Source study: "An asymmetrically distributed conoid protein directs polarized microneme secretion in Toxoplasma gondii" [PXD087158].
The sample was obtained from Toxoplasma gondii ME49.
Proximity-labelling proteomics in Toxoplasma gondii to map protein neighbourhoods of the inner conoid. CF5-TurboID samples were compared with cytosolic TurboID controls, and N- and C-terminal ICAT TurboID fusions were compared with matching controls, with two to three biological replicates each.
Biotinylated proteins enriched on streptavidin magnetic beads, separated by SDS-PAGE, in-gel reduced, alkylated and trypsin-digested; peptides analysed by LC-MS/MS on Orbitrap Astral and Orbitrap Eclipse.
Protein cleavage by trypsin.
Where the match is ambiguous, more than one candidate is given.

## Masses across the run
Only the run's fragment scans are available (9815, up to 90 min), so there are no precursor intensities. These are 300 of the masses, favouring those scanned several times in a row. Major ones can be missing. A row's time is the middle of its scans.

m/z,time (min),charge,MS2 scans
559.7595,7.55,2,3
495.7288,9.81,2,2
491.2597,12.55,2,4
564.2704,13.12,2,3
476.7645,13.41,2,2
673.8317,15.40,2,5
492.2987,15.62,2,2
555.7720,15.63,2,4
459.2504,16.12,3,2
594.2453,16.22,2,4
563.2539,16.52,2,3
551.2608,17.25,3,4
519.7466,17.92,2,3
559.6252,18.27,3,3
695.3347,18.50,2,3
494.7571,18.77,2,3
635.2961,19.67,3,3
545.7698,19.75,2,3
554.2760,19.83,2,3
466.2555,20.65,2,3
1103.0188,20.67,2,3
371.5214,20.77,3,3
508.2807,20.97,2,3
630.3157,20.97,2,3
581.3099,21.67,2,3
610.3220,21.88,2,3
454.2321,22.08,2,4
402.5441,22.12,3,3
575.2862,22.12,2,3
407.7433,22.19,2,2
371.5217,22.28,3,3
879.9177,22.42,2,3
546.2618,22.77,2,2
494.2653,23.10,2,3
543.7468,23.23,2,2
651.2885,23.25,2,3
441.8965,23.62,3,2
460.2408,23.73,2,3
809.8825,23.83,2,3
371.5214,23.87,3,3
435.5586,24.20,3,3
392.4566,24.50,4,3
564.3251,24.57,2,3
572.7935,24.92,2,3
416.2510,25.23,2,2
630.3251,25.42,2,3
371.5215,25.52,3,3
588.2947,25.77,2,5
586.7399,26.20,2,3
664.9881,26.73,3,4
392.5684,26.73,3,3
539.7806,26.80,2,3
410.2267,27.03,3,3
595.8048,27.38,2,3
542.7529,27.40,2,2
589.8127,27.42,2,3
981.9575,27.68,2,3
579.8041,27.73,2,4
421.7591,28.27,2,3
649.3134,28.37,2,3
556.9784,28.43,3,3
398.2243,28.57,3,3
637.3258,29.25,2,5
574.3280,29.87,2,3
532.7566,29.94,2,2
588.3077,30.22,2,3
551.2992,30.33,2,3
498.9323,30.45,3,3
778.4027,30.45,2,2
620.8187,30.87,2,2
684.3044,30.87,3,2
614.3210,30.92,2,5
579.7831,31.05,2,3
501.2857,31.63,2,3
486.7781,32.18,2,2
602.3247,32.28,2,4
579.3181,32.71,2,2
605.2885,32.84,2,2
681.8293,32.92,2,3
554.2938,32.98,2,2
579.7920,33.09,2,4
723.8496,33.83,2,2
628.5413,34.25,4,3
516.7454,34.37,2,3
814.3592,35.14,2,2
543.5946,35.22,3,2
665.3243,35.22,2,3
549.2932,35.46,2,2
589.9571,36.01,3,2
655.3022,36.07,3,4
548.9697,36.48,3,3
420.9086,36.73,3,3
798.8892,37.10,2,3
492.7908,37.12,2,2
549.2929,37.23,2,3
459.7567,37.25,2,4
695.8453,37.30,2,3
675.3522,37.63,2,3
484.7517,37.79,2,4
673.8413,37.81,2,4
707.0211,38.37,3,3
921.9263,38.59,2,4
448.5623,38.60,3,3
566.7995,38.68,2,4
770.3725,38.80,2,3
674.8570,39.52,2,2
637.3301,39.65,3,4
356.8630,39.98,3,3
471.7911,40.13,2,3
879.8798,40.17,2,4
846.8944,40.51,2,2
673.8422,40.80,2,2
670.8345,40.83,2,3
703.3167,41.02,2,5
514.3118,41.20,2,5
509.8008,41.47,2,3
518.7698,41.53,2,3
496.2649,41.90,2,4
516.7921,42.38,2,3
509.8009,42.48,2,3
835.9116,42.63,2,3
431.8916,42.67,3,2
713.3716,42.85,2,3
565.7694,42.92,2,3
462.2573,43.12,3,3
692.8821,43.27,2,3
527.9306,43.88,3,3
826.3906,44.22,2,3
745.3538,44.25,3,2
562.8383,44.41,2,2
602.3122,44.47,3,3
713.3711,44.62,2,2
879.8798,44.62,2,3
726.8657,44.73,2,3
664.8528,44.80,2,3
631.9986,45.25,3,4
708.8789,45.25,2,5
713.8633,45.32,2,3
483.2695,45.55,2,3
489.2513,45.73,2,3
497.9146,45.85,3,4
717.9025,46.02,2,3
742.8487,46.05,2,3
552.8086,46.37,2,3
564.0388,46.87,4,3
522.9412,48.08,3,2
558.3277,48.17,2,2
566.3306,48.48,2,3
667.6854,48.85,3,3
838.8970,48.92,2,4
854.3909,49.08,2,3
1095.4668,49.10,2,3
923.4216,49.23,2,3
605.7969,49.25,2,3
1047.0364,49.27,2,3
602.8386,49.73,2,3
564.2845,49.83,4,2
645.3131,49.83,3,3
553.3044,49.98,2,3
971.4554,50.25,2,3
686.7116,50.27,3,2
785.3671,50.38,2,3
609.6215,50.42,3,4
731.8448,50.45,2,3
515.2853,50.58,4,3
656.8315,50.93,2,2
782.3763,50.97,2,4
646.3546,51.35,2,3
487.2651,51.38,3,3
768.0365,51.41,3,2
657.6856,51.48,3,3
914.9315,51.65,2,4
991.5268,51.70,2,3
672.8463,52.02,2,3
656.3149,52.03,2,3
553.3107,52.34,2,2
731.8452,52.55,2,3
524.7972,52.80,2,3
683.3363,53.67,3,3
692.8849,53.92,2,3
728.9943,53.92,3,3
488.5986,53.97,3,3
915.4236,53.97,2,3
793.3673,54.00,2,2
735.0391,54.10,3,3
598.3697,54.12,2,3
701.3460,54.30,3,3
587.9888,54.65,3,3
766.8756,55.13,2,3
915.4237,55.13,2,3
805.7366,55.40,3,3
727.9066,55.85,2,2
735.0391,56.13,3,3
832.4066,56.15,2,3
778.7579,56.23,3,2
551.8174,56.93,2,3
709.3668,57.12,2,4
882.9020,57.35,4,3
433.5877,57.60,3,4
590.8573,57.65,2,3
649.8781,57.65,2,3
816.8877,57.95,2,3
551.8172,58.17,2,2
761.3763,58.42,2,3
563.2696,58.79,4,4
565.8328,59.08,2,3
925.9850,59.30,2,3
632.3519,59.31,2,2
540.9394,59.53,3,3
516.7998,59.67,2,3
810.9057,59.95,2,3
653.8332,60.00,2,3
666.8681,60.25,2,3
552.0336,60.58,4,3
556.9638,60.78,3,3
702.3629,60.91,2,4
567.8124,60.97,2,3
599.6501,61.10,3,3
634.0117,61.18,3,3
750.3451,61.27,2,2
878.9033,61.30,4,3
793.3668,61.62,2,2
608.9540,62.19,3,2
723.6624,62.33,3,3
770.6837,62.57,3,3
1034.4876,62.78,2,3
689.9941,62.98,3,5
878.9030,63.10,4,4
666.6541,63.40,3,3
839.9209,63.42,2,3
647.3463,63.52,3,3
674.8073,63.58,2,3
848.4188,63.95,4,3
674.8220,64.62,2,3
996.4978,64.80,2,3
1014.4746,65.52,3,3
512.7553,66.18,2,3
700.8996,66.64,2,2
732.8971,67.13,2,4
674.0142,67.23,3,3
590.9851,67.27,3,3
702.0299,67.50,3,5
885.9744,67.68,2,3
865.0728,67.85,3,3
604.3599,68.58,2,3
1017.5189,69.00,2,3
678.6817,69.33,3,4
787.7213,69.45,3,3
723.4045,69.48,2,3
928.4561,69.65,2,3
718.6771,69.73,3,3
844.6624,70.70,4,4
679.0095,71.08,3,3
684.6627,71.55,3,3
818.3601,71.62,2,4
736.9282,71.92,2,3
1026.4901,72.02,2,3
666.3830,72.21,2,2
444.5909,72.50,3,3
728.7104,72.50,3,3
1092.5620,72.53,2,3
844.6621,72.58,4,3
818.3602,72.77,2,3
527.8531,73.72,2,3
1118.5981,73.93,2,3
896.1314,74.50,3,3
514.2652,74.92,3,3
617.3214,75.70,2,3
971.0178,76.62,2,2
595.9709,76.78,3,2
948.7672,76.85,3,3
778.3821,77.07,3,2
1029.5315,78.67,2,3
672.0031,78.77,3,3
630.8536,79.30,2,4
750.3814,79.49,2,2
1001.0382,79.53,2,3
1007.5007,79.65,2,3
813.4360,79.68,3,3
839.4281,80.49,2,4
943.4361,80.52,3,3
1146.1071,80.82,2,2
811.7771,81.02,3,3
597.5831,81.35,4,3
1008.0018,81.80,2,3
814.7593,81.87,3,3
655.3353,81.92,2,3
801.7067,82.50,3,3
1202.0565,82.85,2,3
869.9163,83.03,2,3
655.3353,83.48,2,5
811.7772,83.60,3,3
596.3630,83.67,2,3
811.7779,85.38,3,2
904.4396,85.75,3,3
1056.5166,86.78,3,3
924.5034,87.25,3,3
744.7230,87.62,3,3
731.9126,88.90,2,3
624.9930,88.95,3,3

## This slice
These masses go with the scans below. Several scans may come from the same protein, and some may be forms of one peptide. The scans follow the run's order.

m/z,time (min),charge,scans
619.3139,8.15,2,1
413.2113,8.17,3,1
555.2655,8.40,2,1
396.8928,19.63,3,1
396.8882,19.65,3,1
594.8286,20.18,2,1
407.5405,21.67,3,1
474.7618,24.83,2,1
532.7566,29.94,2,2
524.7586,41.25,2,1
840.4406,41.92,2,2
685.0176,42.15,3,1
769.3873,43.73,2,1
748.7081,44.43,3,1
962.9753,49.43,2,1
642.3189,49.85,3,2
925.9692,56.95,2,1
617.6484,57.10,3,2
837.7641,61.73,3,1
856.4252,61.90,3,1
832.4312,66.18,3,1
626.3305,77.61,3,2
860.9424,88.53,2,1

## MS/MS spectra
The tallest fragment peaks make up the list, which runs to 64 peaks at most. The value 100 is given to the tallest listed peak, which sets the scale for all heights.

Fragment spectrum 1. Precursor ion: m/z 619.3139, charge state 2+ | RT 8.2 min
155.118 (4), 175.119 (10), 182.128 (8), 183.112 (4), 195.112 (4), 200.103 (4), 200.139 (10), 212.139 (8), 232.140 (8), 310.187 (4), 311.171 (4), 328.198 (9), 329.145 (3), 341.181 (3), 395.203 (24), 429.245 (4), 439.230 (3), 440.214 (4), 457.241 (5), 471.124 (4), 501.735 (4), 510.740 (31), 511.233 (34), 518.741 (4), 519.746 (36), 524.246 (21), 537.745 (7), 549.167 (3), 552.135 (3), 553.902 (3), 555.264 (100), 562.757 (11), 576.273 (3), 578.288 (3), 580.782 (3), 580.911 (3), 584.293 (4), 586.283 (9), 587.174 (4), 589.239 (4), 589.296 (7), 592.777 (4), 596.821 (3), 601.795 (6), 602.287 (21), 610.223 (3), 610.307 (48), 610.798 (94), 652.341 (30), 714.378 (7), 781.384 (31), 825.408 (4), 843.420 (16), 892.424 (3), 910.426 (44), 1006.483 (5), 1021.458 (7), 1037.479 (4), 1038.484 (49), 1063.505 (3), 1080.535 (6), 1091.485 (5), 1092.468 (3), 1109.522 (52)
Annotation: y9++ = 555.26; p-NH3++ = 610.80; y9+ = 1109.52; y8+ = 1038.48; p-H2O++ = 610.31; y7+ = 910.43; y8++ = 519.75; y8-NH3++ = 511.23; y6+ = 781.38; y8-H2O++ = 510.74; y5+ = 652.34; y3+ = 395.20; y4+ = 524.25; b7+ = 843.42; y1+ = 175.12; b2+ = 200.14; b3+ = 328.20; b5+ = 586.28; b2-H2O+ = 182.13; y2+ = 232.14; b6+ = 714.38; y8-NH3+ = 1021.46; b8+ = 1006.48; b4+ = 457.24; AQ internal = 200.10; b7-H2O+ = 825.41; b2-NH3+ = 183.11; a4+ = 429.25; b3-H2O+ = 310.19; b4-NH3+ = 440.21; b3-NH3+ = 311.17; b9+ = 1063.51; y7-H2O+ = 892.42; AQE internal = 329.15; b4-H2O+ = 439.23
Proposed sequence: KAQEEKEYGR
Probability: 99%

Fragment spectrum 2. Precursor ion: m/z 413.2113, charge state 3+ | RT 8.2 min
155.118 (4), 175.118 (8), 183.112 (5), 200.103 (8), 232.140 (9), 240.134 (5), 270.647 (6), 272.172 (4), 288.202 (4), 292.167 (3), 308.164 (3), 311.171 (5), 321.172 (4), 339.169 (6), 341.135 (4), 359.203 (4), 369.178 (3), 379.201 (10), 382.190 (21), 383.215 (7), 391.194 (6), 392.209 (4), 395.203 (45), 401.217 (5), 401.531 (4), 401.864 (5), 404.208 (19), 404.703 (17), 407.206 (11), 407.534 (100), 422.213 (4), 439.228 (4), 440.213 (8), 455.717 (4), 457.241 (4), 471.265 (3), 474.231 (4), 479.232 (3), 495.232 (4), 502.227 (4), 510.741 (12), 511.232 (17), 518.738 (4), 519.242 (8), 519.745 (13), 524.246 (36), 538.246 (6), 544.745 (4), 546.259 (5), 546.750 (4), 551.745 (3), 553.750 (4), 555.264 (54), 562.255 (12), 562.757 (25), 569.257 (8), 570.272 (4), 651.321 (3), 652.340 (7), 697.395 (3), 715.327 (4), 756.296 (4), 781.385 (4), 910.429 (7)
Same neutral mass as scan 1, in a different charge state and at about the same time. The peaks in common include that scan's y2+, y3+, y4+, y5+, y6+, y7+, y8++ and y9++.
Annotation: p-NH3+++ = 407.53; y9++ = 555.26; y3+ = 395.20; y4+ = 524.25; y6-H2O++ = 382.19; y8-NH3++ = 511.23; y8++ = 519.75; y8-H2O++ = 510.74; p-H2O+++ = 407.21; y2+ = 232.14; AQ internal = 200.10; b5-NH3+ = 569.26; b4-NH3+ = 440.21; y1+ = 175.12; y5+ = 652.34; y7+ = 910.43; y6++ = 391.19; b2-NH3+ = 183.11; y9-H2O++ = 546.26; b3-NH3+ = 311.17; y9-NH3++ = 546.75; y6+ = 781.39; b4-H2O+ = 439.23; b4+ = 457.24; b8-NH3++ = 495.23; y7++ = 455.72; b7++ = 422.21
Proposed sequence: KAQEEKEYGR
Probability: 99%

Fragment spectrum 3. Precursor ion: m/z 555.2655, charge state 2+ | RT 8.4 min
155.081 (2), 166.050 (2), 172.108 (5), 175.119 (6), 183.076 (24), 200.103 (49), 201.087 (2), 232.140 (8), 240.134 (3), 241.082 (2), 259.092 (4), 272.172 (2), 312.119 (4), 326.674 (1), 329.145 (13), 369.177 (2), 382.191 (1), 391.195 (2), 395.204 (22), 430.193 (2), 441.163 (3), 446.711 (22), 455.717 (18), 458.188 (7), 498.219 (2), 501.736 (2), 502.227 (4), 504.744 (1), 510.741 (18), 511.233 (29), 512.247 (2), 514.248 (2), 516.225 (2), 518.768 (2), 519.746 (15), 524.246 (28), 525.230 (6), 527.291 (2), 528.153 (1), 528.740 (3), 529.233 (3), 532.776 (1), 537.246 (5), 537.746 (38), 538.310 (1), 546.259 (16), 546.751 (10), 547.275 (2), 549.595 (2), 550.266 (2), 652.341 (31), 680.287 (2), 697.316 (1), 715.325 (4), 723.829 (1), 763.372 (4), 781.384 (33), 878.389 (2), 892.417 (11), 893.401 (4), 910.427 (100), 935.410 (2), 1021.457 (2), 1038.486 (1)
Relative to scan 2, this peptide measures about 128.10 Da lighter. Recurring here: scan 2's y3+, y4+, y5+, y6+, y6++, y7+, y7++ and y8++. Moved by the same mass: scan 2's b4+ to 329.15 (b3+ here).
Annotation: y7+ = 910.43; b2+ = 200.10; y6+ = 781.38; y5+ = 652.34; y8-NH3++ = 511.23; y4+ = 524.25; b2-NH3+ = 183.08; y7-H2O++ = 446.71; y3+ = 395.20; y7++ = 455.72; y8-H2O++ = 510.74; p-H2O++ = 546.26; y8++ = 519.75; b3+ = 329.15; y7-H2O+ = 892.42; p-NH3++ = 546.75; y2+ = 232.14; b4+ = 458.19; y1+ = 175.12; a2+ = 172.11; b6+ = 715.33; b3-NH3+ = 312.12; y6-H2O+ = 763.37; y7-NH3+ = 893.40; EE internal = 259.09; b4-NH3+ = 441.16; y6++ = 391.20; a4+ = 430.19; y8-NH3+ = 1021.46; b7+ = 878.39; EE-H2O internal = 241.08; b8+ = 935.41; y5++ = 326.67; y6-H2O++ = 382.19; b6-H2O+ = 697.32; y8+ = 1038.49
Proposed sequence: AQEEKEYGR
Probability: 99%

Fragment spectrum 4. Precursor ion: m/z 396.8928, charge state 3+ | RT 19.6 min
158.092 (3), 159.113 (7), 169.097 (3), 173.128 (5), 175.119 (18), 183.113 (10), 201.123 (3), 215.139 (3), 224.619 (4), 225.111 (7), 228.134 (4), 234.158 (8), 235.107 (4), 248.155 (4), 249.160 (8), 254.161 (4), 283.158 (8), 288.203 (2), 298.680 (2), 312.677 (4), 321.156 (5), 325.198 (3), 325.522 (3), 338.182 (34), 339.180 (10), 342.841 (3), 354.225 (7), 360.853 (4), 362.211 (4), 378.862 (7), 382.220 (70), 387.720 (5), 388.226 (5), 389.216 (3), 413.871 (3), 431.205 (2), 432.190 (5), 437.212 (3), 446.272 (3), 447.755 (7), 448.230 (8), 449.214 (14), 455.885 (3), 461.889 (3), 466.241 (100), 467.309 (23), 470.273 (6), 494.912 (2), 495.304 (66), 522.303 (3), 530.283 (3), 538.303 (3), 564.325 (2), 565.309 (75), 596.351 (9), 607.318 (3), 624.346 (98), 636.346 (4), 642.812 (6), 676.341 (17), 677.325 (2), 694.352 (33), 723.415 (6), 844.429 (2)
Annotation: y3+ = 466.24; b6+ = 624.35; y4+ = 565.31; b4+ = 382.22; b5+ = 495.30; y2+ = 338.18; y5+ = 694.35; a5+ = 467.31; y1+ = 175.12; y5-H2O+ = 676.34; y3-NH3+ = 449.21; a6+ = 596.35; y4++ = 283.16; y3-H2O+ = 448.23; a4+ = 354.23; y3-NH3++ = 225.11; b7+ = 723.42; y2-NH3+ = 321.16; b5++ = 248.16; VQ internal = 228.13; b7++ = 362.21; b6++ = 312.68; b2+ = 254.16; y1-NH3+ = 158.09; b3+ = 325.20; b6-NH3+ = 607.32; PA internal = 169.10; y5-NH3+ = 677.33
Proposed sequence: RPAGLEVQYR
Probability: 90%

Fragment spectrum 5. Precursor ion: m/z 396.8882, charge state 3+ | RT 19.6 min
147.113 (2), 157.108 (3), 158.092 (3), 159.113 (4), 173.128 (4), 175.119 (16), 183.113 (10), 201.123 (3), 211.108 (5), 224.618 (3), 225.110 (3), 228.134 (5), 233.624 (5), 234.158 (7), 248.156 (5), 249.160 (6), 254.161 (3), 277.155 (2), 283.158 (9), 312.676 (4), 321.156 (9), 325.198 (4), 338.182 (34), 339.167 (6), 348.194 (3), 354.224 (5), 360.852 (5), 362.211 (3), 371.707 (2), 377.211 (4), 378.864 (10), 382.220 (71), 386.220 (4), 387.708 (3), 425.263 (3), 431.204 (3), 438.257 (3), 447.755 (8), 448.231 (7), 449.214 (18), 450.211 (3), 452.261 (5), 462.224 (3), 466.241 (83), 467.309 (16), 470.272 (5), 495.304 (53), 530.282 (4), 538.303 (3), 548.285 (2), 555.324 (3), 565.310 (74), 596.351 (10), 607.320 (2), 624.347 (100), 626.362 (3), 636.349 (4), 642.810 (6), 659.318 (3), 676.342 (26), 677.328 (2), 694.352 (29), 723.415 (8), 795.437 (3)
Same precursor as scan 4 and at about the same time. Shared peaks include that scan's b7+, b7++, y1+, y2+, y3+, y4+, y4++ and y5+.
Annotation: b6+ = 624.35; y3+ = 466.24; y4+ = 565.31; b4+ = 382.22; b5+ = 495.30; y2+ = 338.18; y5+ = 694.35; y5-H2O+ = 676.34; y3-NH3+ = 449.21; a5+ = 467.31; y1+ = 175.12; a6+ = 596.35; y4++ = 283.16; y2-NH3+ = 321.16; b7+ = 723.42; y3-H2O+ = 448.23; y5-NH3++ = 339.17; y3++ = 233.62; VQ internal = 228.13; b5++ = 248.16; a4+ = 354.22; b3+ = 325.20; b6++ = 312.68; b2+ = 254.16; y3-NH3++ = 225.11; y1-H2O+ = 157.11; b7++ = 362.21; y1-NH3+ = 158.09; y5-NH3+ = 677.33; y4-NH3+ = 548.29; b6-NH3+ = 607.32
Proposed sequence: RPAGLEVQYR
Probability: 99%

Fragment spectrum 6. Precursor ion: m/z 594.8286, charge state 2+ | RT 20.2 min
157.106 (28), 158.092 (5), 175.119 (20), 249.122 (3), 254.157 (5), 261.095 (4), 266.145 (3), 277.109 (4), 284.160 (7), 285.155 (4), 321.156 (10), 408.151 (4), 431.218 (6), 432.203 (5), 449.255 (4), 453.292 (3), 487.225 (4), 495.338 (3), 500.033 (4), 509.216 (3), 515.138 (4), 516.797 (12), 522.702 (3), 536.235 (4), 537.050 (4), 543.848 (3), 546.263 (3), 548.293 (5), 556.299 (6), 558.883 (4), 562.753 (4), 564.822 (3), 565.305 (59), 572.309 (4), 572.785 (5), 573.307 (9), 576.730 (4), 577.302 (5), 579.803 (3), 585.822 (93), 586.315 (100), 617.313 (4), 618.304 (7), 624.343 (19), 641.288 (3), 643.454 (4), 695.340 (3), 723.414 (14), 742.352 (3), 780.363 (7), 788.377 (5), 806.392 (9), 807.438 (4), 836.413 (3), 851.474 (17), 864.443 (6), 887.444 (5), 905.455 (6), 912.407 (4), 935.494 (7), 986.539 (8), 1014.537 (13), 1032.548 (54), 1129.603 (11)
The same neutral mass as scan 5, in a different charge state. Shared peaks include scan 5's b6+, b7+, y1+ and y4+.
Annotation: p-NH3++ = 586.32; p-H2O++ = 585.82; y4+ = 565.31; y9+ = 1032.55; y1-H2O+ = 157.11; y1+ = 175.12; b6+ = 624.34; b8+ = 851.47; b7+ = 723.41; b9+ = 1014.54; y2-NH3+ = 321.16; a9+ = 986.54; y8+ = 935.49; y1-NH3+ = 158.09; y6+ = 807.44
Proposed sequence: RPAGLEVQYR
Probability: 99%

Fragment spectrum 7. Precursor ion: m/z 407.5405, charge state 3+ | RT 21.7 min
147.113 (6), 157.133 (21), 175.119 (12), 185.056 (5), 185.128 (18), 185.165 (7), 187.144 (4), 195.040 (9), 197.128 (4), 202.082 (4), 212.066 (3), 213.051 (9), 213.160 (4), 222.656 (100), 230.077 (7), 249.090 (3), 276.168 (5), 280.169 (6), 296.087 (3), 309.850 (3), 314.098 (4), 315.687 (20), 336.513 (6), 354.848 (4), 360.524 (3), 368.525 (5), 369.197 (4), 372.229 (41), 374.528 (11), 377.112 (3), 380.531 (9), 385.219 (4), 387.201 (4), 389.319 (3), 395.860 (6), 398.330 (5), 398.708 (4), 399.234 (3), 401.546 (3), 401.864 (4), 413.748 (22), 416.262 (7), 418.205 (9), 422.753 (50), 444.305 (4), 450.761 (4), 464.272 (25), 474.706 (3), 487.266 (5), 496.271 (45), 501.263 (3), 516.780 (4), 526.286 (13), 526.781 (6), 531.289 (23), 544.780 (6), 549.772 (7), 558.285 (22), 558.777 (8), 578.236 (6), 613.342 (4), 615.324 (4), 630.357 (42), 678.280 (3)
Annotation: y3++ = 222.66; y7++ = 422.75; y8++ = 496.27; y6++ = 372.23; y8-CH4SO++ = 464.27; y7-H2O++ = 413.75; LA-CO internal = 157.13; y5++ = 315.69; LA internal = 185.13; y1+ = 175.12; b2-NH3+ = 213.05; b2+ = 230.08; y4++ = 280.17; y9-NH3++ = 544.78; y8-H2O++ = 487.27; a2+ = 202.08; y9+++ = 369.20; y3+ = 444.31; y5-NH3+ = 613.34; p-NH3+++ = 401.86; DIR internal = 385.22; b2-H2O+ = 212.07; b3+ = 377.11; M(ox)T internal = 249.09
Proposed sequence: DNM(ox)TLADIRR
Probability: 99%

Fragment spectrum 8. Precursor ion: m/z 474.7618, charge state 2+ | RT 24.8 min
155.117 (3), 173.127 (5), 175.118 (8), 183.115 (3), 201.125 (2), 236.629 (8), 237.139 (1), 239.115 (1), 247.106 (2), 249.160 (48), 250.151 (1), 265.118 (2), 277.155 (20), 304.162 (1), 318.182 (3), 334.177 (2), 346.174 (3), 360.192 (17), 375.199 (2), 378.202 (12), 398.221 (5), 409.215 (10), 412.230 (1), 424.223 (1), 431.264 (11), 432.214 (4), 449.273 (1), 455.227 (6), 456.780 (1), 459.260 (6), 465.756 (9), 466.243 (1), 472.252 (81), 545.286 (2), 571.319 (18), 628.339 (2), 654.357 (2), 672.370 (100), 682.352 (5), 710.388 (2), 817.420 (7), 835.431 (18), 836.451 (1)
Annotation: y6+ = 672.37; y4+ = 472.25; a2+ = 249.16; b2+ = 277.16; y5+ = 571.32; y7+ = 835.43; b3-H2O+ = 360.19; b3+ = 378.20; y7-H2O++ = 409.22; p-H2O++ = 465.76; y1+ = 175.12; y4++ = 236.63; y7-H2O+ = 817.42; b4-H2O+ = 459.26; y4-NH3+ = 455.23; TV-CO internal = 173.13; TV internal = 201.13; y6-H2O+ = 654.36; YT internal = 265.12; y3+ = 375.20; YT-H2O internal = 247.11; y2+ = 304.16
Proposed sequence: LYTVPAER
Probability: 99%

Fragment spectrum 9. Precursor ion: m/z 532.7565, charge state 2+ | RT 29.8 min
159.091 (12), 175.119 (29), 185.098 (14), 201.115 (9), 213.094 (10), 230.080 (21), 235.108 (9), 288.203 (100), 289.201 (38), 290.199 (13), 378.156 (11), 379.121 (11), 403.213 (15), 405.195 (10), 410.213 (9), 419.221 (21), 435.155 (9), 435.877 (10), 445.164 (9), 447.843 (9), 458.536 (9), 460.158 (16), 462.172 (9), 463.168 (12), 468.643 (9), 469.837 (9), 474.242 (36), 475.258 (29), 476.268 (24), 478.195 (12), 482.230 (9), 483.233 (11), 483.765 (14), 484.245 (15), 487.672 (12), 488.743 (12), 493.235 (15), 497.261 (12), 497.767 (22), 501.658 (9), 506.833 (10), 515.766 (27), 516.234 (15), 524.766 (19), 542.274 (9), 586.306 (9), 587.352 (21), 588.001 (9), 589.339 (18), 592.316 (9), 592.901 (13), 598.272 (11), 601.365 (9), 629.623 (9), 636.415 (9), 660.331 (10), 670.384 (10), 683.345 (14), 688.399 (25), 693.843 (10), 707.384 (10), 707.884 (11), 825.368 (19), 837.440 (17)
Relative to scan 7, this peptide measures about 156.10 Da lighter. Shared peaks include that scan's b2+ and y1+. Moved by the same mass: that scan's y3+ to 288.20 (y2+ here).
Annotation: y2+ = 288.20; y1+ = 175.12; y6+ = 688.40; y5+ = 587.35; b2+ = 230.08; y6-H2O+ = 670.38
Proposed sequence: DNM(ox)TLADIR
Probability: 99%

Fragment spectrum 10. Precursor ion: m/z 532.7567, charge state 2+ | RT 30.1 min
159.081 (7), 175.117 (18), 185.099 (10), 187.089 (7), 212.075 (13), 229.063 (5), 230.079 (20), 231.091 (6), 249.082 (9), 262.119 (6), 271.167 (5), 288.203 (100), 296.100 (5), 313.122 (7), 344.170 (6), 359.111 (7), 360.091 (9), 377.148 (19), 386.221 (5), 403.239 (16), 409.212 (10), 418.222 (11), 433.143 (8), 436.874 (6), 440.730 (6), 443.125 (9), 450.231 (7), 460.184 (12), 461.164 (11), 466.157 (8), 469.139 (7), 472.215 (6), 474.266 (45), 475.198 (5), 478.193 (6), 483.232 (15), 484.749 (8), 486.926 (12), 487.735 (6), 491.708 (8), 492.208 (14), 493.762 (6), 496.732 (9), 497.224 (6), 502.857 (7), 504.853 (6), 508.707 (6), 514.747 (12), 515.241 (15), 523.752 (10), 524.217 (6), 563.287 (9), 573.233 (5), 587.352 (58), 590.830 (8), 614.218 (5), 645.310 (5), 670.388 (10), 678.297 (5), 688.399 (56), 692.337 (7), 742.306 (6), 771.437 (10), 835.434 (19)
Same precursor as scan 9 and at about the same time. Recurring here: scan 9's b2+, y1+, y2+, y5+ and y6+.
Annotation: y2+ = 288.20; y5+ = 587.35; y6+ = 688.40; y4+ = 474.27; b2+ = 230.08; y7+ = 835.43; y1+ = 175.12; y7++ = 418.22; y7-CH4SO+ = 771.44; p-H2O++ = 523.75; y6-H2O+ = 670.39; y7-H2O++ = 409.21; b3-NH3+ = 360.09; b5-H2O+ = 573.23; y7-CH4SO++ = 386.22
Proposed sequence: DNM(ox)TLADIR
Probability: 99%

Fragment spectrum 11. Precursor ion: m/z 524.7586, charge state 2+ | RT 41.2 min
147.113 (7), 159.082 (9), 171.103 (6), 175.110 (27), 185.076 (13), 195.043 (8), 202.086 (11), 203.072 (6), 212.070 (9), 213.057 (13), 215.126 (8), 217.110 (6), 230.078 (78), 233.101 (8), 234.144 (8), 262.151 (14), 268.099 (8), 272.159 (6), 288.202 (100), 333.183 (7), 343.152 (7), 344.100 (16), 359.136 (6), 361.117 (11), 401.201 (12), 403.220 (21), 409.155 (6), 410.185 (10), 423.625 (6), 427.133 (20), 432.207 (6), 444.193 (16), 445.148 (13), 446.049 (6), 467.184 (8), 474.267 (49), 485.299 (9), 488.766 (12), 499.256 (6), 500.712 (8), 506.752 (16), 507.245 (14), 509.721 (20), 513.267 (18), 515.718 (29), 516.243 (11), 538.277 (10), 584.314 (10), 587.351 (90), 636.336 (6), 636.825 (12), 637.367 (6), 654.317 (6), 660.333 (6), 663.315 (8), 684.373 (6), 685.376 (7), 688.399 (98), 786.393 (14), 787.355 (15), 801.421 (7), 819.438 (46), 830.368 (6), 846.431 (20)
Against scan 9, this peptide measures about 16.00 Da lighter. Recurring here: that scan's b2+, y2+, y5+ and y6+.
Annotation: y2+ = 288.20; y6+ = 688.40; y5+ = 587.35; b2+ = 230.08; y4+ = 474.27; y7+ = 819.44; TLAD internal = 401.20; p-NH3++ = 516.24; b3+ = 361.12; y7-H2O+ = 801.42
Proposed sequence: DNMTLADIR
Probability: 99%

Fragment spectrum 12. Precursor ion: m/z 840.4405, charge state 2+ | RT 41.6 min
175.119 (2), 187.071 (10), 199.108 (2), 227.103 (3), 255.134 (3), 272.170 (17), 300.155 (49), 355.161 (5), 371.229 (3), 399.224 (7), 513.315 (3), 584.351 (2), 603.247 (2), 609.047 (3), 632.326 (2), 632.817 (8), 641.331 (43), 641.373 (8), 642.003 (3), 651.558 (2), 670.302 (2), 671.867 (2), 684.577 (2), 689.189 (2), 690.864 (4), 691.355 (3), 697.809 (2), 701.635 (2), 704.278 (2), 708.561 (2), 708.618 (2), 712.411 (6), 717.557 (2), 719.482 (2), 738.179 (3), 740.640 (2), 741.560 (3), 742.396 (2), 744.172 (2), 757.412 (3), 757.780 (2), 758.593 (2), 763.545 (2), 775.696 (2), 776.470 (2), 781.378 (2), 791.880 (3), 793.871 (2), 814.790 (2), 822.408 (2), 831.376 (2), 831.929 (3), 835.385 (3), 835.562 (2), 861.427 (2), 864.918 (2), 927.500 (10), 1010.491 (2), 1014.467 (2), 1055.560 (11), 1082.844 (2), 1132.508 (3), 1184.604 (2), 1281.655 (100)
Annotation: y12+ = 1281.66; b3+ = 300.16; y12++ = 641.33; y2+ = 272.17; y10+ = 1055.56; b2+ = 187.07; y9+ = 927.50; y6+ = 641.37; y12-NH3++ = 632.82; b4+ = 399.22; y7+ = 712.41; PEQ internal = 355.16; y13++ = 690.86; y4+ = 513.32; p-NH3++ = 831.93; PE internal = 227.10; a4+ = 371.23; y5+ = 584.35; y12-H2O++ = 632.33; y1+ = 175.12; PE-CO internal = 199.11; y11+ = 1184.60
Proposed sequence: DALVPEQSQAGALQPR
Probability: 99%

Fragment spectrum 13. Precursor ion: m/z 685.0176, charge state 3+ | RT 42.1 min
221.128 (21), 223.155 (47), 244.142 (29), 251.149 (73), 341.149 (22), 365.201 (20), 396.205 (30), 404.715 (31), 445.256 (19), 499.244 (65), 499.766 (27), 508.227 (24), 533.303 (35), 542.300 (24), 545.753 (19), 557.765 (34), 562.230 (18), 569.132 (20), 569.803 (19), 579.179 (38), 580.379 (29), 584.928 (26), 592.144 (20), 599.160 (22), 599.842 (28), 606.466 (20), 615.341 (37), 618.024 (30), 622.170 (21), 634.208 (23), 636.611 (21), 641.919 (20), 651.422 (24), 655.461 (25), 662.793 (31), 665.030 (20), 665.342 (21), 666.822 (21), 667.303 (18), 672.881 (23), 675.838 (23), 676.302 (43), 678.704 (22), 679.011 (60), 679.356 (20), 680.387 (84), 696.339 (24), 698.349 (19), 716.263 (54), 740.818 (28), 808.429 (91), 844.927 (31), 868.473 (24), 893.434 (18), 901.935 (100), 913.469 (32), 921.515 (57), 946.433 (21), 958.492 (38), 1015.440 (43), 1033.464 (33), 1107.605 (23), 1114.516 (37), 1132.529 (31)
Annotation: y15++ = 901.94; y6+ = 808.43; b2+ = 251.15; p-H2O+++ = 679.01; y7+ = 921.52; a2+ = 223.16; b9-H2O+ = 1015.44; y16++ = 958.49; b10-H2O+ = 1114.52; y4+ = 533.30; b10-H2O++ = 557.77; b9+ = 1033.46; y14++ = 844.93; y6++ = 404.72; b10+ = 1132.53; y6-NH3++ = 396.21; b9-H2O++ = 508.23; y9+ = 1107.61; b8+ = 946.43; y15-NH3++ = 893.43
Proposed sequence: HLNYTSETSVLQFTERK
Probability: 99%

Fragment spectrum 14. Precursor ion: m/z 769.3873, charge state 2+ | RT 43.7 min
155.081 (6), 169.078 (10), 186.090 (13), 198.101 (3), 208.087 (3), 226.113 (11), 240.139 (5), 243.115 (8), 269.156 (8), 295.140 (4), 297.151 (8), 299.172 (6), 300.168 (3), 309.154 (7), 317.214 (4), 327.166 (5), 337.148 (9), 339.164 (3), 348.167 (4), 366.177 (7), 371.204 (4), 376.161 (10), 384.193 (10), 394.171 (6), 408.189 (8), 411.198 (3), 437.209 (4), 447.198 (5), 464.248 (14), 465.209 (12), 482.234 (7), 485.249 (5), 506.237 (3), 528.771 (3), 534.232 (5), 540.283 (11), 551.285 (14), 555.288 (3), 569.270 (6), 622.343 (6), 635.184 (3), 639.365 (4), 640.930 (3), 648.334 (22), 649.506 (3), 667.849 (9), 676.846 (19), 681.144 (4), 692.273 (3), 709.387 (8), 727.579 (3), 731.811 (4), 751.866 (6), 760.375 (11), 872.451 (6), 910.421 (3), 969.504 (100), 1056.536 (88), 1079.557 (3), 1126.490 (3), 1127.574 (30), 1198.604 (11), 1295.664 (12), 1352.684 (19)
Annotation: y9+ = 969.50; y10+ = 1056.54; y11+ = 1127.57; y13++ = 648.33; y14++ = 676.85; y14+ = 1352.68; b2+ = 186.09; b6-NH3+ = 465.21; y13+ = 1295.66; y12+ = 1198.60; p-H2O++ = 760.38; y7+ = 709.39; b6+ = 482.23; b5-NH3+ = 394.17; GP internal = 155.08; b7+ = 569.27; y8+ = 872.45; PAAS internal = 327.17; y3+ = 317.21; y11-H2O++ = 555.29; y10++ = 528.77; b5+ = 411.20
Proposed sequence: GQGPAASPYSASFGIK
Probability: 99%

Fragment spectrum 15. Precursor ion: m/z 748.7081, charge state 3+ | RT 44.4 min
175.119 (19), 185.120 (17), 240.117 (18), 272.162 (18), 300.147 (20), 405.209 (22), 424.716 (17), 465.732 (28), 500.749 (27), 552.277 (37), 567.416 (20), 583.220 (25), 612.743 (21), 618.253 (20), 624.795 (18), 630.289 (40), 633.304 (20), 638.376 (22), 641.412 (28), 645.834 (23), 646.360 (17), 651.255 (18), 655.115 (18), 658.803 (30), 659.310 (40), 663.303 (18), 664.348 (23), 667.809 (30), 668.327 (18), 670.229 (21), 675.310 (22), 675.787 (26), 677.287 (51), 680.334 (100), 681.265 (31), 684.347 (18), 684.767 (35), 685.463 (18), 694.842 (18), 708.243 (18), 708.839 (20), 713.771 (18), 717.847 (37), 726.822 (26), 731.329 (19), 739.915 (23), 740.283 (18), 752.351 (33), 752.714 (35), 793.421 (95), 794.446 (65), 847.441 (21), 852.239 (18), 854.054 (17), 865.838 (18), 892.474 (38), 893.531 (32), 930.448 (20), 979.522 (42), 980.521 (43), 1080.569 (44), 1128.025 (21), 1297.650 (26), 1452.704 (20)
Annotation: y5+ = 680.33; y6+ = 793.42; y9+ = 1080.57; y8+ isotope = 980.52; y8+ = 979.52; y4+ = 552.28; b11-H2O++ = 667.81; b7-H2O++ = 465.73; y3+ = 405.21; b10++ = 633.30; y1+ = 175.12
Proposed sequence: YRHLNYTSETSVLQFTER
Probability: 99%

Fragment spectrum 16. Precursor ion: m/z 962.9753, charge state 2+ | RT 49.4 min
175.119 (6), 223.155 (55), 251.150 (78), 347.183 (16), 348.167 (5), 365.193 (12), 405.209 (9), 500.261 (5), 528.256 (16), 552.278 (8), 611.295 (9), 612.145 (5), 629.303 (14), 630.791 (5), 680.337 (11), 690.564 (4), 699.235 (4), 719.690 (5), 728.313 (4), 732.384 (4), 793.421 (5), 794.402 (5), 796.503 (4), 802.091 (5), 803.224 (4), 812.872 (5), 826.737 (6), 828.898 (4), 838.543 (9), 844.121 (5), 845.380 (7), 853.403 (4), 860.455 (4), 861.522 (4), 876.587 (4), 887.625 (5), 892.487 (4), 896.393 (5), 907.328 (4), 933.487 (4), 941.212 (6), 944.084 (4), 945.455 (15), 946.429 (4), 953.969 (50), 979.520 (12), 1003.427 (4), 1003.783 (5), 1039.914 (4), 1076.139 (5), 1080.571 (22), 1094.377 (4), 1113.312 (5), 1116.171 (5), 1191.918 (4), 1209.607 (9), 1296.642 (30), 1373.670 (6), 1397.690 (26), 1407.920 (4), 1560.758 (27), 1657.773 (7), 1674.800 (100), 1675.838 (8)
Relative to scan 13, this peptide measures about 128.09 Da lighter. The peaks in common include scan 13's b2+ and b8+. Moved by the same mass: scan 13's y4+ to 405.21 (y3+ here), y6+ to 680.34 (y5+ here), y7+ to 793.42 (y6+ here), y9+ to 979.52 (y8+ here).
Annotation: y14+ = 1674.80; b2+ = 251.15; a2+ = 223.16; p-H2O++ = 953.97; y11+ = 1296.64; y13+ = 1560.76; y12+ = 1397.69; y9+ = 1080.57; b3-H2O+ = 347.18; b4+ = 528.26; b5+ = 629.30; b3+ = 365.19; y8+ = 979.52; y5+ = 680.34; b5-H2O+ = 611.30; y3+ = 405.21; y10+ = 1209.61; y4+ = 552.28; y14-NH3+ = 1657.77; b7+ = 845.38; y1+ = 175.12; b12+ = 1373.67; b3-NH3+ = 348.17; a4+ = 500.26; y6+ = 793.42; b8+ = 946.43; y7+ = 892.49; y14-H2O++ = 828.90
Proposed sequence: HLNYTSETSVLQFTER
Probability: 99%

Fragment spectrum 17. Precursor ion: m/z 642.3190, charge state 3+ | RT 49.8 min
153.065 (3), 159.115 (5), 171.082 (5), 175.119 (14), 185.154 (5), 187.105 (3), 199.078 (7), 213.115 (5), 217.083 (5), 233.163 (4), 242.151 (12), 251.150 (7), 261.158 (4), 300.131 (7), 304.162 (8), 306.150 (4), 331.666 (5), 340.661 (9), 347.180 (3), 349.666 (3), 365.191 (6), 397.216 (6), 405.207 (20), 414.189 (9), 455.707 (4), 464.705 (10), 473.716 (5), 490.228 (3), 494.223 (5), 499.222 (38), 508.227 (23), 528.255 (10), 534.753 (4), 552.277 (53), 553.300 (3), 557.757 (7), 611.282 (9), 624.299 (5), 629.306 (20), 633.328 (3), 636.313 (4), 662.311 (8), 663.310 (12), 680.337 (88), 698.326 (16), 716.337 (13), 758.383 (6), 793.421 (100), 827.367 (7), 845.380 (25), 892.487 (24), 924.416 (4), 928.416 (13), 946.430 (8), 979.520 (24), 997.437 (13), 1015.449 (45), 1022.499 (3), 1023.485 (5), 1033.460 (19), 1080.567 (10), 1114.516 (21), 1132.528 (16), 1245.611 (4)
Same neutral mass as scan 16, at another charge and at about the same time. The peaks in common include scan 16's y1+, y3+, y4+, y5+, y6+, y7+, y8+ and y9+.
Annotation: y6+ = 793.42; y5+ = 680.34; y4+ = 552.28; b9-H2O+ = 1015.45; b7+ = 845.38; y7+ = 892.49; y8+ = 979.52; b9-H2O++ = 508.23; b10-H2O+ = 1114.52; b5+ = 629.31; y3+ = 405.21; b9+ = 1033.46; b6-H2O+ = 698.33; b10+ = 1132.53; y1+ = 175.12; b8-H2O+ = 928.42; b6+ = 716.34; y5-NH3+ = 663.31; LQ internal = 242.15; y9+ = 1080.57; b4+ = 528.26; b7-H2O++ = 414.19; b8+ = 946.43; y2+ = 304.16; b10-H2O++ = 557.76; b2+ = 251.15; b7-H2O+ = 827.37; b3+ = 365.19; y6++ = 397.22; b8++ = 473.72; y5-H2O++ = 331.67; SE internal = 217.08; b11+ = 1245.61; p-H2O+++ = 636.31; b5-H2O++ = 306.15; b6-H2O++ = 349.67; b3-H2O+ = 347.18
Proposed sequence: HLNYTSETSVLQFTER
Probability: 99%

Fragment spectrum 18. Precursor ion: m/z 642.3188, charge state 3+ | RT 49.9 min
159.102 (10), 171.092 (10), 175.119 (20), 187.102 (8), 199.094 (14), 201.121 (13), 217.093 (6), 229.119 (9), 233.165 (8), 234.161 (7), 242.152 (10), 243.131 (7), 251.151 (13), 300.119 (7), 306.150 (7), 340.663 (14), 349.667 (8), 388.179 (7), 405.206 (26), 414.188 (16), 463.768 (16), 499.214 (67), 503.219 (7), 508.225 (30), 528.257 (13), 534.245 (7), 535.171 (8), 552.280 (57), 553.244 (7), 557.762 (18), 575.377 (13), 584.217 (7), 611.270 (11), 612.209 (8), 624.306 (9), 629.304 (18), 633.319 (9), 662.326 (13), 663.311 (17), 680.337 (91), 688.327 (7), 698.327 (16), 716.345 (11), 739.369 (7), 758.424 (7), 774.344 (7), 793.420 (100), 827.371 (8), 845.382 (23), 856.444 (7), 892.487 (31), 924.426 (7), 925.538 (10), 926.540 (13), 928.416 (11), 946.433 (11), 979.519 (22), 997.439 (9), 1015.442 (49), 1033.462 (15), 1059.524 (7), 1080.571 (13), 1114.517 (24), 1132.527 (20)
Same precursor as scan 17 and at about the same time. Recurring here: that scan's y1+, y3+, y4+, y5+, y6+, y7+, y8+ and y9+.
Annotation: y6+ = 793.42; y5+ = 680.34; y4+ = 552.28; b9-H2O+ = 1015.44; y7+ = 892.49; b9-H2O++ = 508.23; y3+ = 405.21; b10-H2O+ = 1114.52; b7+ = 845.38; y8+ = 979.52; y1+ = 175.12; b10+ = 1132.53; b10-H2O++ = 557.76; b5+ = 629.30; y5-NH3+ = 663.31; b6-H2O+ = 698.33; b7-H2O++ = 414.19; b9+ = 1033.46; b2+ = 251.15; y9+ = 1080.57; b4+ = 528.26; y5-H2O+ = 662.33; b6+ = 716.35; b8+ = 946.43; b8-H2O+ = 928.42; LQ internal = 242.15; b6-H2O++ = 349.67; b7-H2O+ = 827.37; y3-NH3+ = 388.18; b5-H2O++ = 306.15
Proposed sequence: HLNYTSETSVLQFTER
Probability: 99%

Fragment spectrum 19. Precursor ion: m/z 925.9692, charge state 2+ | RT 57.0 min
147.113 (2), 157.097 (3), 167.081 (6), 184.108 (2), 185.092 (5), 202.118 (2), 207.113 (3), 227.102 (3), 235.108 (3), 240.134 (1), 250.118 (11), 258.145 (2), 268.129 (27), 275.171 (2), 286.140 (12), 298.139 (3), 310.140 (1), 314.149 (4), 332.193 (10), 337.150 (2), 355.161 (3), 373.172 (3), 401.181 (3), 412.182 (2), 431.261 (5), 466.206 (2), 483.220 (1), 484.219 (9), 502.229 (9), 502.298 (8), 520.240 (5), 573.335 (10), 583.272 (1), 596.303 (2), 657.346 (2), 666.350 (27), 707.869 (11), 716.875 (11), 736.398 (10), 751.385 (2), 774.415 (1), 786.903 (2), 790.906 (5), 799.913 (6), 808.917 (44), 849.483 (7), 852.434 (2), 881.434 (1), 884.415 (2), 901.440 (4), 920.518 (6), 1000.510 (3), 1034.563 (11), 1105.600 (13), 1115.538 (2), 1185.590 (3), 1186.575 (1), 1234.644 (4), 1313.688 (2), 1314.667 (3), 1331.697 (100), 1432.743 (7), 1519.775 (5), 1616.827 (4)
Annotation: y13+ = 1331.70; y16++ = 808.92; PST-H2O internal = 268.13; y13++ = 666.35; y11+ = 1105.60; PST internal = 286.14; y14++ = 716.88; y10+ = 1034.56; y14-H2O++ = 707.87; y6+ = 573.34; y7+ = 736.40; y3+ = 332.19; b5-H2O+ = 502.23; y5+ = 502.30; y14+ = 1432.74; y8+ = 849.48; y16-H2O++ = 799.91; y9+ = 920.52; SP-H2O internal = 167.08; y15+ = 1519.78; y4+ = 431.26; b5+ = 520.24; SP internal = 185.09; y16+ = 1616.83; b3-H2O+ = 314.15; y12+ = 1234.64; a2+ = 207.11; PEA internal = 298.14; b2+ = 235.11; y13-NH3+ = 1314.67; b4-H2O+ = 401.18; PE internal = 227.10; VG internal = 157.10; SPST internal = 373.17; y13-H2O+ = 1313.69; PEANAL internal = 596.30; y17++ = 852.43; y2-NH3+ = 258.15; y2+ = 275.17; y13-H2O++ = 657.35; y15-H2O++ = 751.39; PEAN internal = 412.18; y1+ = 147.11; b11+ = 1115.54; PEANA internal = 483.22; PSTPEA internal = 583.27
Proposed sequence: FSPSTPEANALYAAVGQK
Probability: 99%

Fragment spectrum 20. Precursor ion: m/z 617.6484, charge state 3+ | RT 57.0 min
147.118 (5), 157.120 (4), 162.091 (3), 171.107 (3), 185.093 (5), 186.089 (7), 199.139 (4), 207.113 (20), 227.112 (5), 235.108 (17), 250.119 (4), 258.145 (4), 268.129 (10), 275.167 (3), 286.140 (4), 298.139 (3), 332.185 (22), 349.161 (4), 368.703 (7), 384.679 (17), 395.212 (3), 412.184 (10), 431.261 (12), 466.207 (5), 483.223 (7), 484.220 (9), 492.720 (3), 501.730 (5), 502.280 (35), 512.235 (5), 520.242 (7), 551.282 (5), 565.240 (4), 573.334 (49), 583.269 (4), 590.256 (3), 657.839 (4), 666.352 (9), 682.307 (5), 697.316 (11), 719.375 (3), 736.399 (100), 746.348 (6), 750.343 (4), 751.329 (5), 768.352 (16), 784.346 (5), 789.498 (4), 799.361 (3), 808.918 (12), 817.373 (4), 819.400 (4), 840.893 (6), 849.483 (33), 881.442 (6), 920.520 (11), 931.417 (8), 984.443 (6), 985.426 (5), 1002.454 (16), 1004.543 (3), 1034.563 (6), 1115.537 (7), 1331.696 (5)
Same neutral mass as scan 19, in a different charge state and at about the same time. The peaks in common include that scan's y6+, y7+, y8+, y9+, y10+, y13+, y13++ and y16++.
Annotation: y7+ = 736.40; y6+ = 573.33; y8+ = 849.48; a2+ = 207.11; b2+ = 235.11; b10+ = 1002.45; y4+ = 431.26; y16++ = 808.92; y9+ = 920.52; PST-H2O internal = 268.13; PEAN internal = 412.18; y13++ = 666.35; b9+ = 931.42; PEANA internal = 483.22; AN internal = 186.09; b11+ = 1115.54; y7++ = 368.70; b5+ = 520.24; b10-H2O+ = 984.44; y10+ = 1034.56; y13+ = 1331.70; PSTPE internal = 512.24; b10-NH3+ = 985.43; SP internal = 185.09; PST internal = 286.14; PSTPEA internal = 583.27; b8+ = 817.37; y13-NH3++ = 657.84; y2-NH3+ = 258.15; PEA internal = 298.14; b8-H2O+ = 799.36; y7-NH3+ = 719.38
Proposed sequence: FSPSTPEANALYAAVGQK
Probability: 99%

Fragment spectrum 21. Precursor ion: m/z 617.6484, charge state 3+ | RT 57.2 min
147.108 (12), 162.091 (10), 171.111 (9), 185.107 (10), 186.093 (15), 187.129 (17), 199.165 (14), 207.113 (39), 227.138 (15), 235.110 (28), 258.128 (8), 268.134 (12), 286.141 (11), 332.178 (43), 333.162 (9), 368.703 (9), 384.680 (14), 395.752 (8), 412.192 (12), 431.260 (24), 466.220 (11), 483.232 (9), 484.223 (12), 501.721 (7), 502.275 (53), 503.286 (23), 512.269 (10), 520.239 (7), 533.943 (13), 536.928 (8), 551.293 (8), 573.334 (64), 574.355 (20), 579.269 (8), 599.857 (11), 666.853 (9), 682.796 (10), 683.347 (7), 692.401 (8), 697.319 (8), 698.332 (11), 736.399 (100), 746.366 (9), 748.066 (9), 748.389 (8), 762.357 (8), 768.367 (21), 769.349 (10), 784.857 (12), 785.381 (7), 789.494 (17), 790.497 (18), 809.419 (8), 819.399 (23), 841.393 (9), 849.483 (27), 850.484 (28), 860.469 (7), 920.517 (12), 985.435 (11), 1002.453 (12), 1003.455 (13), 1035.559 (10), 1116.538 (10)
Same precursor as scan 20 and at about the same time. Recurring here: scan 20's b5+, b10+, y4+, y6+, y7+, y7++, y8+ and y9+.
Annotation: y7+ = 736.40; y6+ = 573.33; a2+ = 207.11; b2+ = 235.11; y8+ isotope = 850.48; y8+ = 849.48; y4+ = 431.26; b10+ isotope = 1003.46; y9+ = 920.52; b10+ = 1002.45; b10-NH3+ = 985.44; PST internal = 286.14; y7++ = 368.70; b5+ = 520.24
Proposed sequence: FSPSTPEANALYAAVGQK
Probability: 90%

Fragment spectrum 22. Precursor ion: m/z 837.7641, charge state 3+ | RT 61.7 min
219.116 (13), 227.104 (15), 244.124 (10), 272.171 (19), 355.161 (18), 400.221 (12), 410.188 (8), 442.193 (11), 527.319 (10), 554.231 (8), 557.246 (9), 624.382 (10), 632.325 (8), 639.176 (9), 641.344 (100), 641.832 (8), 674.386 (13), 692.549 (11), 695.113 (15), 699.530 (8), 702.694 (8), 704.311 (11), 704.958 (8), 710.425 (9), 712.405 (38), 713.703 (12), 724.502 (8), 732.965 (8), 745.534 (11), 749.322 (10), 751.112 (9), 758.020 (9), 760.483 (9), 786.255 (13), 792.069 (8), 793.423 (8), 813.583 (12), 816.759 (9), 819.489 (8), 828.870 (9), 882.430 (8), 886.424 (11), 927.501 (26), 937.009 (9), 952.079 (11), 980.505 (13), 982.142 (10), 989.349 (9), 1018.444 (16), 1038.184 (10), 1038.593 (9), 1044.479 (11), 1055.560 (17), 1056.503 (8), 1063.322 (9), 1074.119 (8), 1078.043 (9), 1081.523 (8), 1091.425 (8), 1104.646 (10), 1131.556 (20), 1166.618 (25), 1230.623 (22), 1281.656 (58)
Against scan 12, this peptide measures about 831.40 Da heavier. Shared peaks include scan 12's y2+, y7+, y9+, y10+ and y12+. Moved by the same mass: that scan's b3+ to 1131.56 (b9+ here), b4+ to 1230.62 (b10+ here).
Annotation: y12+ = 1281.66; y7+ = 712.41; y9+ = 927.50; b10-CH4SO+ = 1166.62; b10+ = 1230.62; b9+ = 1131.56; y2+ = 272.17; PEQ internal = 355.16; y10+ = 1055.56; a2+ = 219.12; PEQS internal = 442.19; b5+ = 704.31; b4+ = 557.25; y12-H2O++ = 632.33
Proposed sequence: M(ox)VYFFKDALVPEQSQAGALQPR
Probability: 90%

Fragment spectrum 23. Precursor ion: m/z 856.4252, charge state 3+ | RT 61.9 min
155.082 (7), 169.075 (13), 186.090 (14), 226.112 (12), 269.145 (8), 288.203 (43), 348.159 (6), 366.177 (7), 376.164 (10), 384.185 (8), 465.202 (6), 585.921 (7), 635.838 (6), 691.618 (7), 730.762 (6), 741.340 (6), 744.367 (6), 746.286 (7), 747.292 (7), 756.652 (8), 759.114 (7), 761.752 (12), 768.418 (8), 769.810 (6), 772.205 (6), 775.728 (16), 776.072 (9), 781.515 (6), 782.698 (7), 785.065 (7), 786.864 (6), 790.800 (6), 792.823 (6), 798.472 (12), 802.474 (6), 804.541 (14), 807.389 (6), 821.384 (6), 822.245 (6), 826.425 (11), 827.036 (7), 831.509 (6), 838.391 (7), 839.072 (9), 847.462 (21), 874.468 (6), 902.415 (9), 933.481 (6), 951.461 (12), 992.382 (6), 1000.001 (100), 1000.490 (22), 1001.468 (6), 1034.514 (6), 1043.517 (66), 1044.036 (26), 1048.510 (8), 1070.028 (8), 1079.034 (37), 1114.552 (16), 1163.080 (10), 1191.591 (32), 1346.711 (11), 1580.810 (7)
Compared with scan 14, the neutral mass is about 1029.49 Da heavier. Moved by the same mass, divided by the ion's charge: that scan's y3+ to 1346.71 (y12+ here), y10++ to 1043.52 (y19++ here), y13++ to 1163.08 (y22++ here), y14++ to 1191.59 (y23++ here).
Annotation: y18++ = 1000.00; y19++ = 1043.52; y2+ = 288.20; y20++ = 1079.03; y23++ = 1191.59; y22+++ = 775.73; y21++ = 1114.55; y12+ = 1346.71; y15++ = 826.43; y22++ = 1163.08; y9+ = 1048.51; y20-H2O++ = 1070.03; GP internal = 155.08; y14+ = 1580.81; y19-H2O++ = 1034.51; y8+ = 933.48
Proposed sequence: GQGPAASPYSASFGIKDNMTLADIR
Probability: 99%

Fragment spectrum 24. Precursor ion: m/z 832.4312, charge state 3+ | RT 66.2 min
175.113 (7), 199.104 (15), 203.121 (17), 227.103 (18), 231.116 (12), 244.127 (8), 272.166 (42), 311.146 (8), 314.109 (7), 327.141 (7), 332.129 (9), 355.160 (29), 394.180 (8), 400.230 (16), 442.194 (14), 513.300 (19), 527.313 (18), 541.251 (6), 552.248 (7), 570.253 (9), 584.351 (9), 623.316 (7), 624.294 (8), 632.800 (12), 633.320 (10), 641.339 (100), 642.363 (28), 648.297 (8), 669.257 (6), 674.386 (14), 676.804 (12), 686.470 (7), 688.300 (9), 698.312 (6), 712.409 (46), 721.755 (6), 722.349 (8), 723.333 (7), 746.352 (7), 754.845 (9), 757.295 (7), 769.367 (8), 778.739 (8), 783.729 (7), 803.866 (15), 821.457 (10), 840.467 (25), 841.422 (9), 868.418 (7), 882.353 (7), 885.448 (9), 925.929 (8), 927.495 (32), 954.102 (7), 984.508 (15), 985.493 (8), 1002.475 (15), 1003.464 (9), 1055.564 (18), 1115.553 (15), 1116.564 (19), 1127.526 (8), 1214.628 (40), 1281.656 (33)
Relative to scan 22, this peptide measures about 16.00 Da lighter. Recurring here: that scan's y7+, y9+, y10+ and y12+. Shifted by that mass: that scan's b4+ to 541.25, b9+ to 1115.55, b10+ to 1214.63.
Annotation: y7+ = 712.41; b10+ = 1214.63; y12+ = 1281.66; y9+ = 927.50; PEQ internal = 355.16; y8+ = 840.47; b9+ isotope = 1116.56; PE internal = 227.10; y10+ = 1055.56; a2+ = 203.12; y3+ = 400.23; b8+ = 1002.48; b9+ = 1115.55; PEQS internal = 442.19; b2+ = 231.12; y5+ = 584.35; PEQSQ internal = 570.25; KD internal = 244.13; b3+ = 394.18; b4+ = 541.25
Proposed sequence: MVYFFKDALVPEQSQAGALQPR
Probability: 99%

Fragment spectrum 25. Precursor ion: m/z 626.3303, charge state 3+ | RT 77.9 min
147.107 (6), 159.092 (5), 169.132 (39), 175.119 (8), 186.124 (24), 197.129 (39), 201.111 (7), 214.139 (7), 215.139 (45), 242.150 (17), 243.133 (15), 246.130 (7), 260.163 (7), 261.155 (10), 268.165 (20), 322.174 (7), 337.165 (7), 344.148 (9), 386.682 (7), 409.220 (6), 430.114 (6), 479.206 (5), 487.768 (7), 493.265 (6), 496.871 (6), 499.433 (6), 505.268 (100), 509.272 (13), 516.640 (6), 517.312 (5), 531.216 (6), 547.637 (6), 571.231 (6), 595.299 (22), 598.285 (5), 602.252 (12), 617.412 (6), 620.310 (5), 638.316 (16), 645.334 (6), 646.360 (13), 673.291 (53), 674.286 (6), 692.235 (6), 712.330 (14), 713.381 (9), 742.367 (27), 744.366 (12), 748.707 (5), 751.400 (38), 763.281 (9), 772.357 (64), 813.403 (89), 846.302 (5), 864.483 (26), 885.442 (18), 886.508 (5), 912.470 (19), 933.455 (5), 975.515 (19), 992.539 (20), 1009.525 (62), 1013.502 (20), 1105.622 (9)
Annotation: b8+ = 772.36; b7+ = 673.29; y6+ = 751.40; y7+ = 864.48; b10+ = 1013.50; y8+ = 992.54; y8-NH3+ = 975.52; b9+ = 885.44; AAV internal = 242.15; y5+ = 638.32; y4+ = 509.27; a8+ = 744.37; b6+ = 602.25; y2+ = 261.16; y9+ = 1105.62; b8++ = 386.68; y8-H2O++ = 487.77; b5+ = 531.22; y5-H2O+ = 620.31
Proposed sequence: RGSDDAAVLQILETFNK
Probability: 99%

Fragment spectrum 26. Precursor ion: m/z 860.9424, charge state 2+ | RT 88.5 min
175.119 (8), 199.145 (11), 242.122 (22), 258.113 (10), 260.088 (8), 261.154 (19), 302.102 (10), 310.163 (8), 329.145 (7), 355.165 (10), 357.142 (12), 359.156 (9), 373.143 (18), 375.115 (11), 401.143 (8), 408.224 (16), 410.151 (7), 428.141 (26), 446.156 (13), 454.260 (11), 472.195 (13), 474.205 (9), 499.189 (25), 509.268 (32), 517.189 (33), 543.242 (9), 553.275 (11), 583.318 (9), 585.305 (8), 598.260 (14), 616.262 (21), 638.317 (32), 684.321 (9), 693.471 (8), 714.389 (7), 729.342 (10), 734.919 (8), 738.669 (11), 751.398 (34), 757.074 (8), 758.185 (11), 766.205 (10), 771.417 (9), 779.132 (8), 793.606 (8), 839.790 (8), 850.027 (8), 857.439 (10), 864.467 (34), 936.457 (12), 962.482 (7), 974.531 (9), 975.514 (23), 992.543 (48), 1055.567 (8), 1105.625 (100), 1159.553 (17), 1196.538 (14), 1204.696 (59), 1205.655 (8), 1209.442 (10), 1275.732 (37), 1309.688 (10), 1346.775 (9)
Relative to scan 25, the neutral mass is about 156.10 Da lighter. The peaks in common include scan 25's y2+, y4+, y5+, y6+, y8+ and y9+. Shifted by that mass: that scan's b5+ to 375.12 (b4+ here), b6+ to 446.16 (b5+ here), b7+ to 517.19 (b6+ here), b8+ to 616.26 (b7+ here), b9+ to 729.34 (b8+ here).
Annotation: y9+ = 1105.63; y10+ = 1204.70; y8+ = 992.54; y11+ = 1275.73; y6+ = 751.40; b6+ = 517.19; y4+ = 509.27; y5+ = 638.32; b5-H2O+ = 428.14; y8-NH3+ = 975.51; b7+ = 616.26; y2+ = 261.15; y3+ = 408.22; b5+ = 446.16; b4+ = 375.12; b8+ = 729.34; y12+ = 1346.78; y8-H2O+ = 974.53; b3+ = 260.09
Proposed sequence: GSDDAAVLQILETFNK
Probability: 99%

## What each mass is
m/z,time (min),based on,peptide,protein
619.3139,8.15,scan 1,KAQEEKEYGR,STEEP1 domain-containing protein (S8EY60)
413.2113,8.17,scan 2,KAQEEKEYGR,STEEP1 domain-containing protein (S8EY60)
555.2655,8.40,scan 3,AQEEKEYGR,STEEP1 domain-containing protein (S8EY60)
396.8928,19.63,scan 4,RPAGLEVQYR,STEEP1 domain-containing protein (S8EY60)
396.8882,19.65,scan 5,RPAGLEVQYR,STEEP1 domain-containing protein (S8EY60)
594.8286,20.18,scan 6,RPAGLEVQYR,STEEP1 domain-containing protein (S8EY60)
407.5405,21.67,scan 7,DNM(ox)TLADIRR,STEEP1 domain-containing protein (S8EY60)
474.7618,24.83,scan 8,LYTVPAER,STEEP1 domain-containing protein (S8EY60)
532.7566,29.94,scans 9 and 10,DNM(ox)TLADIR,STEEP1 domain-containing protein (S8EY60)
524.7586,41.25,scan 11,DNMTLADIR,STEEP1 domain-containing protein (S8EY60)
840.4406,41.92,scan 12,DALVPEQSQAGALQPR,STEEP1 domain-containing protein (S8EY60)
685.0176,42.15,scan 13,HLNYTSETSVLQFTERK,STEEP1 domain-containing protein (S8EY60)
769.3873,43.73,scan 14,GQGPAASPYSASFGIK,STEEP1 domain-containing protein (S8EY60)
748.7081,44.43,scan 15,YRHLNYTSETSVLQFTER,STEEP1 domain-containing protein (S8EY60)
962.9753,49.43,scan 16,HLNYTSETSVLQFTER,STEEP1 domain-containing protein (S8EY60)
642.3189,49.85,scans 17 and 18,HLNYTSETSVLQFTER,STEEP1 domain-containing protein (S8EY60)
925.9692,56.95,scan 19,FSPSTPEANALYAAVGQK,STEEP1 domain-containing protein (S8EY60)
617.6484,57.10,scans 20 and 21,FSPSTPEANALYAAVGQK,STEEP1 domain-containing protein (S8EY60)
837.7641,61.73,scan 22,M(ox)VYFFKDALVPEQSQAGALQPR,STEEP1 domain-containing protein (S8EY60)
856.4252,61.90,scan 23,GQGPAASPYSASFGIKDNMTLADIR,STEEP1 domain-containing protein (S8EY60)
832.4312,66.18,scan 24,MVYFFKDALVPEQSQAGALQPR,STEEP1 domain-containing protein (S8EY60)
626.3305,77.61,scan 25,RGSDDAAVLQILETFNK,STEEP1 domain-containing protein (S8EY60)
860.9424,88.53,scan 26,GSDDAAVLQILETFNK,STEEP1 domain-containing protein (S8EY60)

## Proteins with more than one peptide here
- Scans 1, 2, 3, 4, 5, 6, 7, 8, 9, 10, 11, 12, 13, 14, 15, 16, 17, 18, 19, 20, 21, 22, 23, 24, 25 and 26: 16 peptides of STEEP1 domain-containing protein (TGME49_269410, S8EY60). These scans cover residues 28-81, 89-107, 133-157, 162-171 and 194-215 of its 217 residues.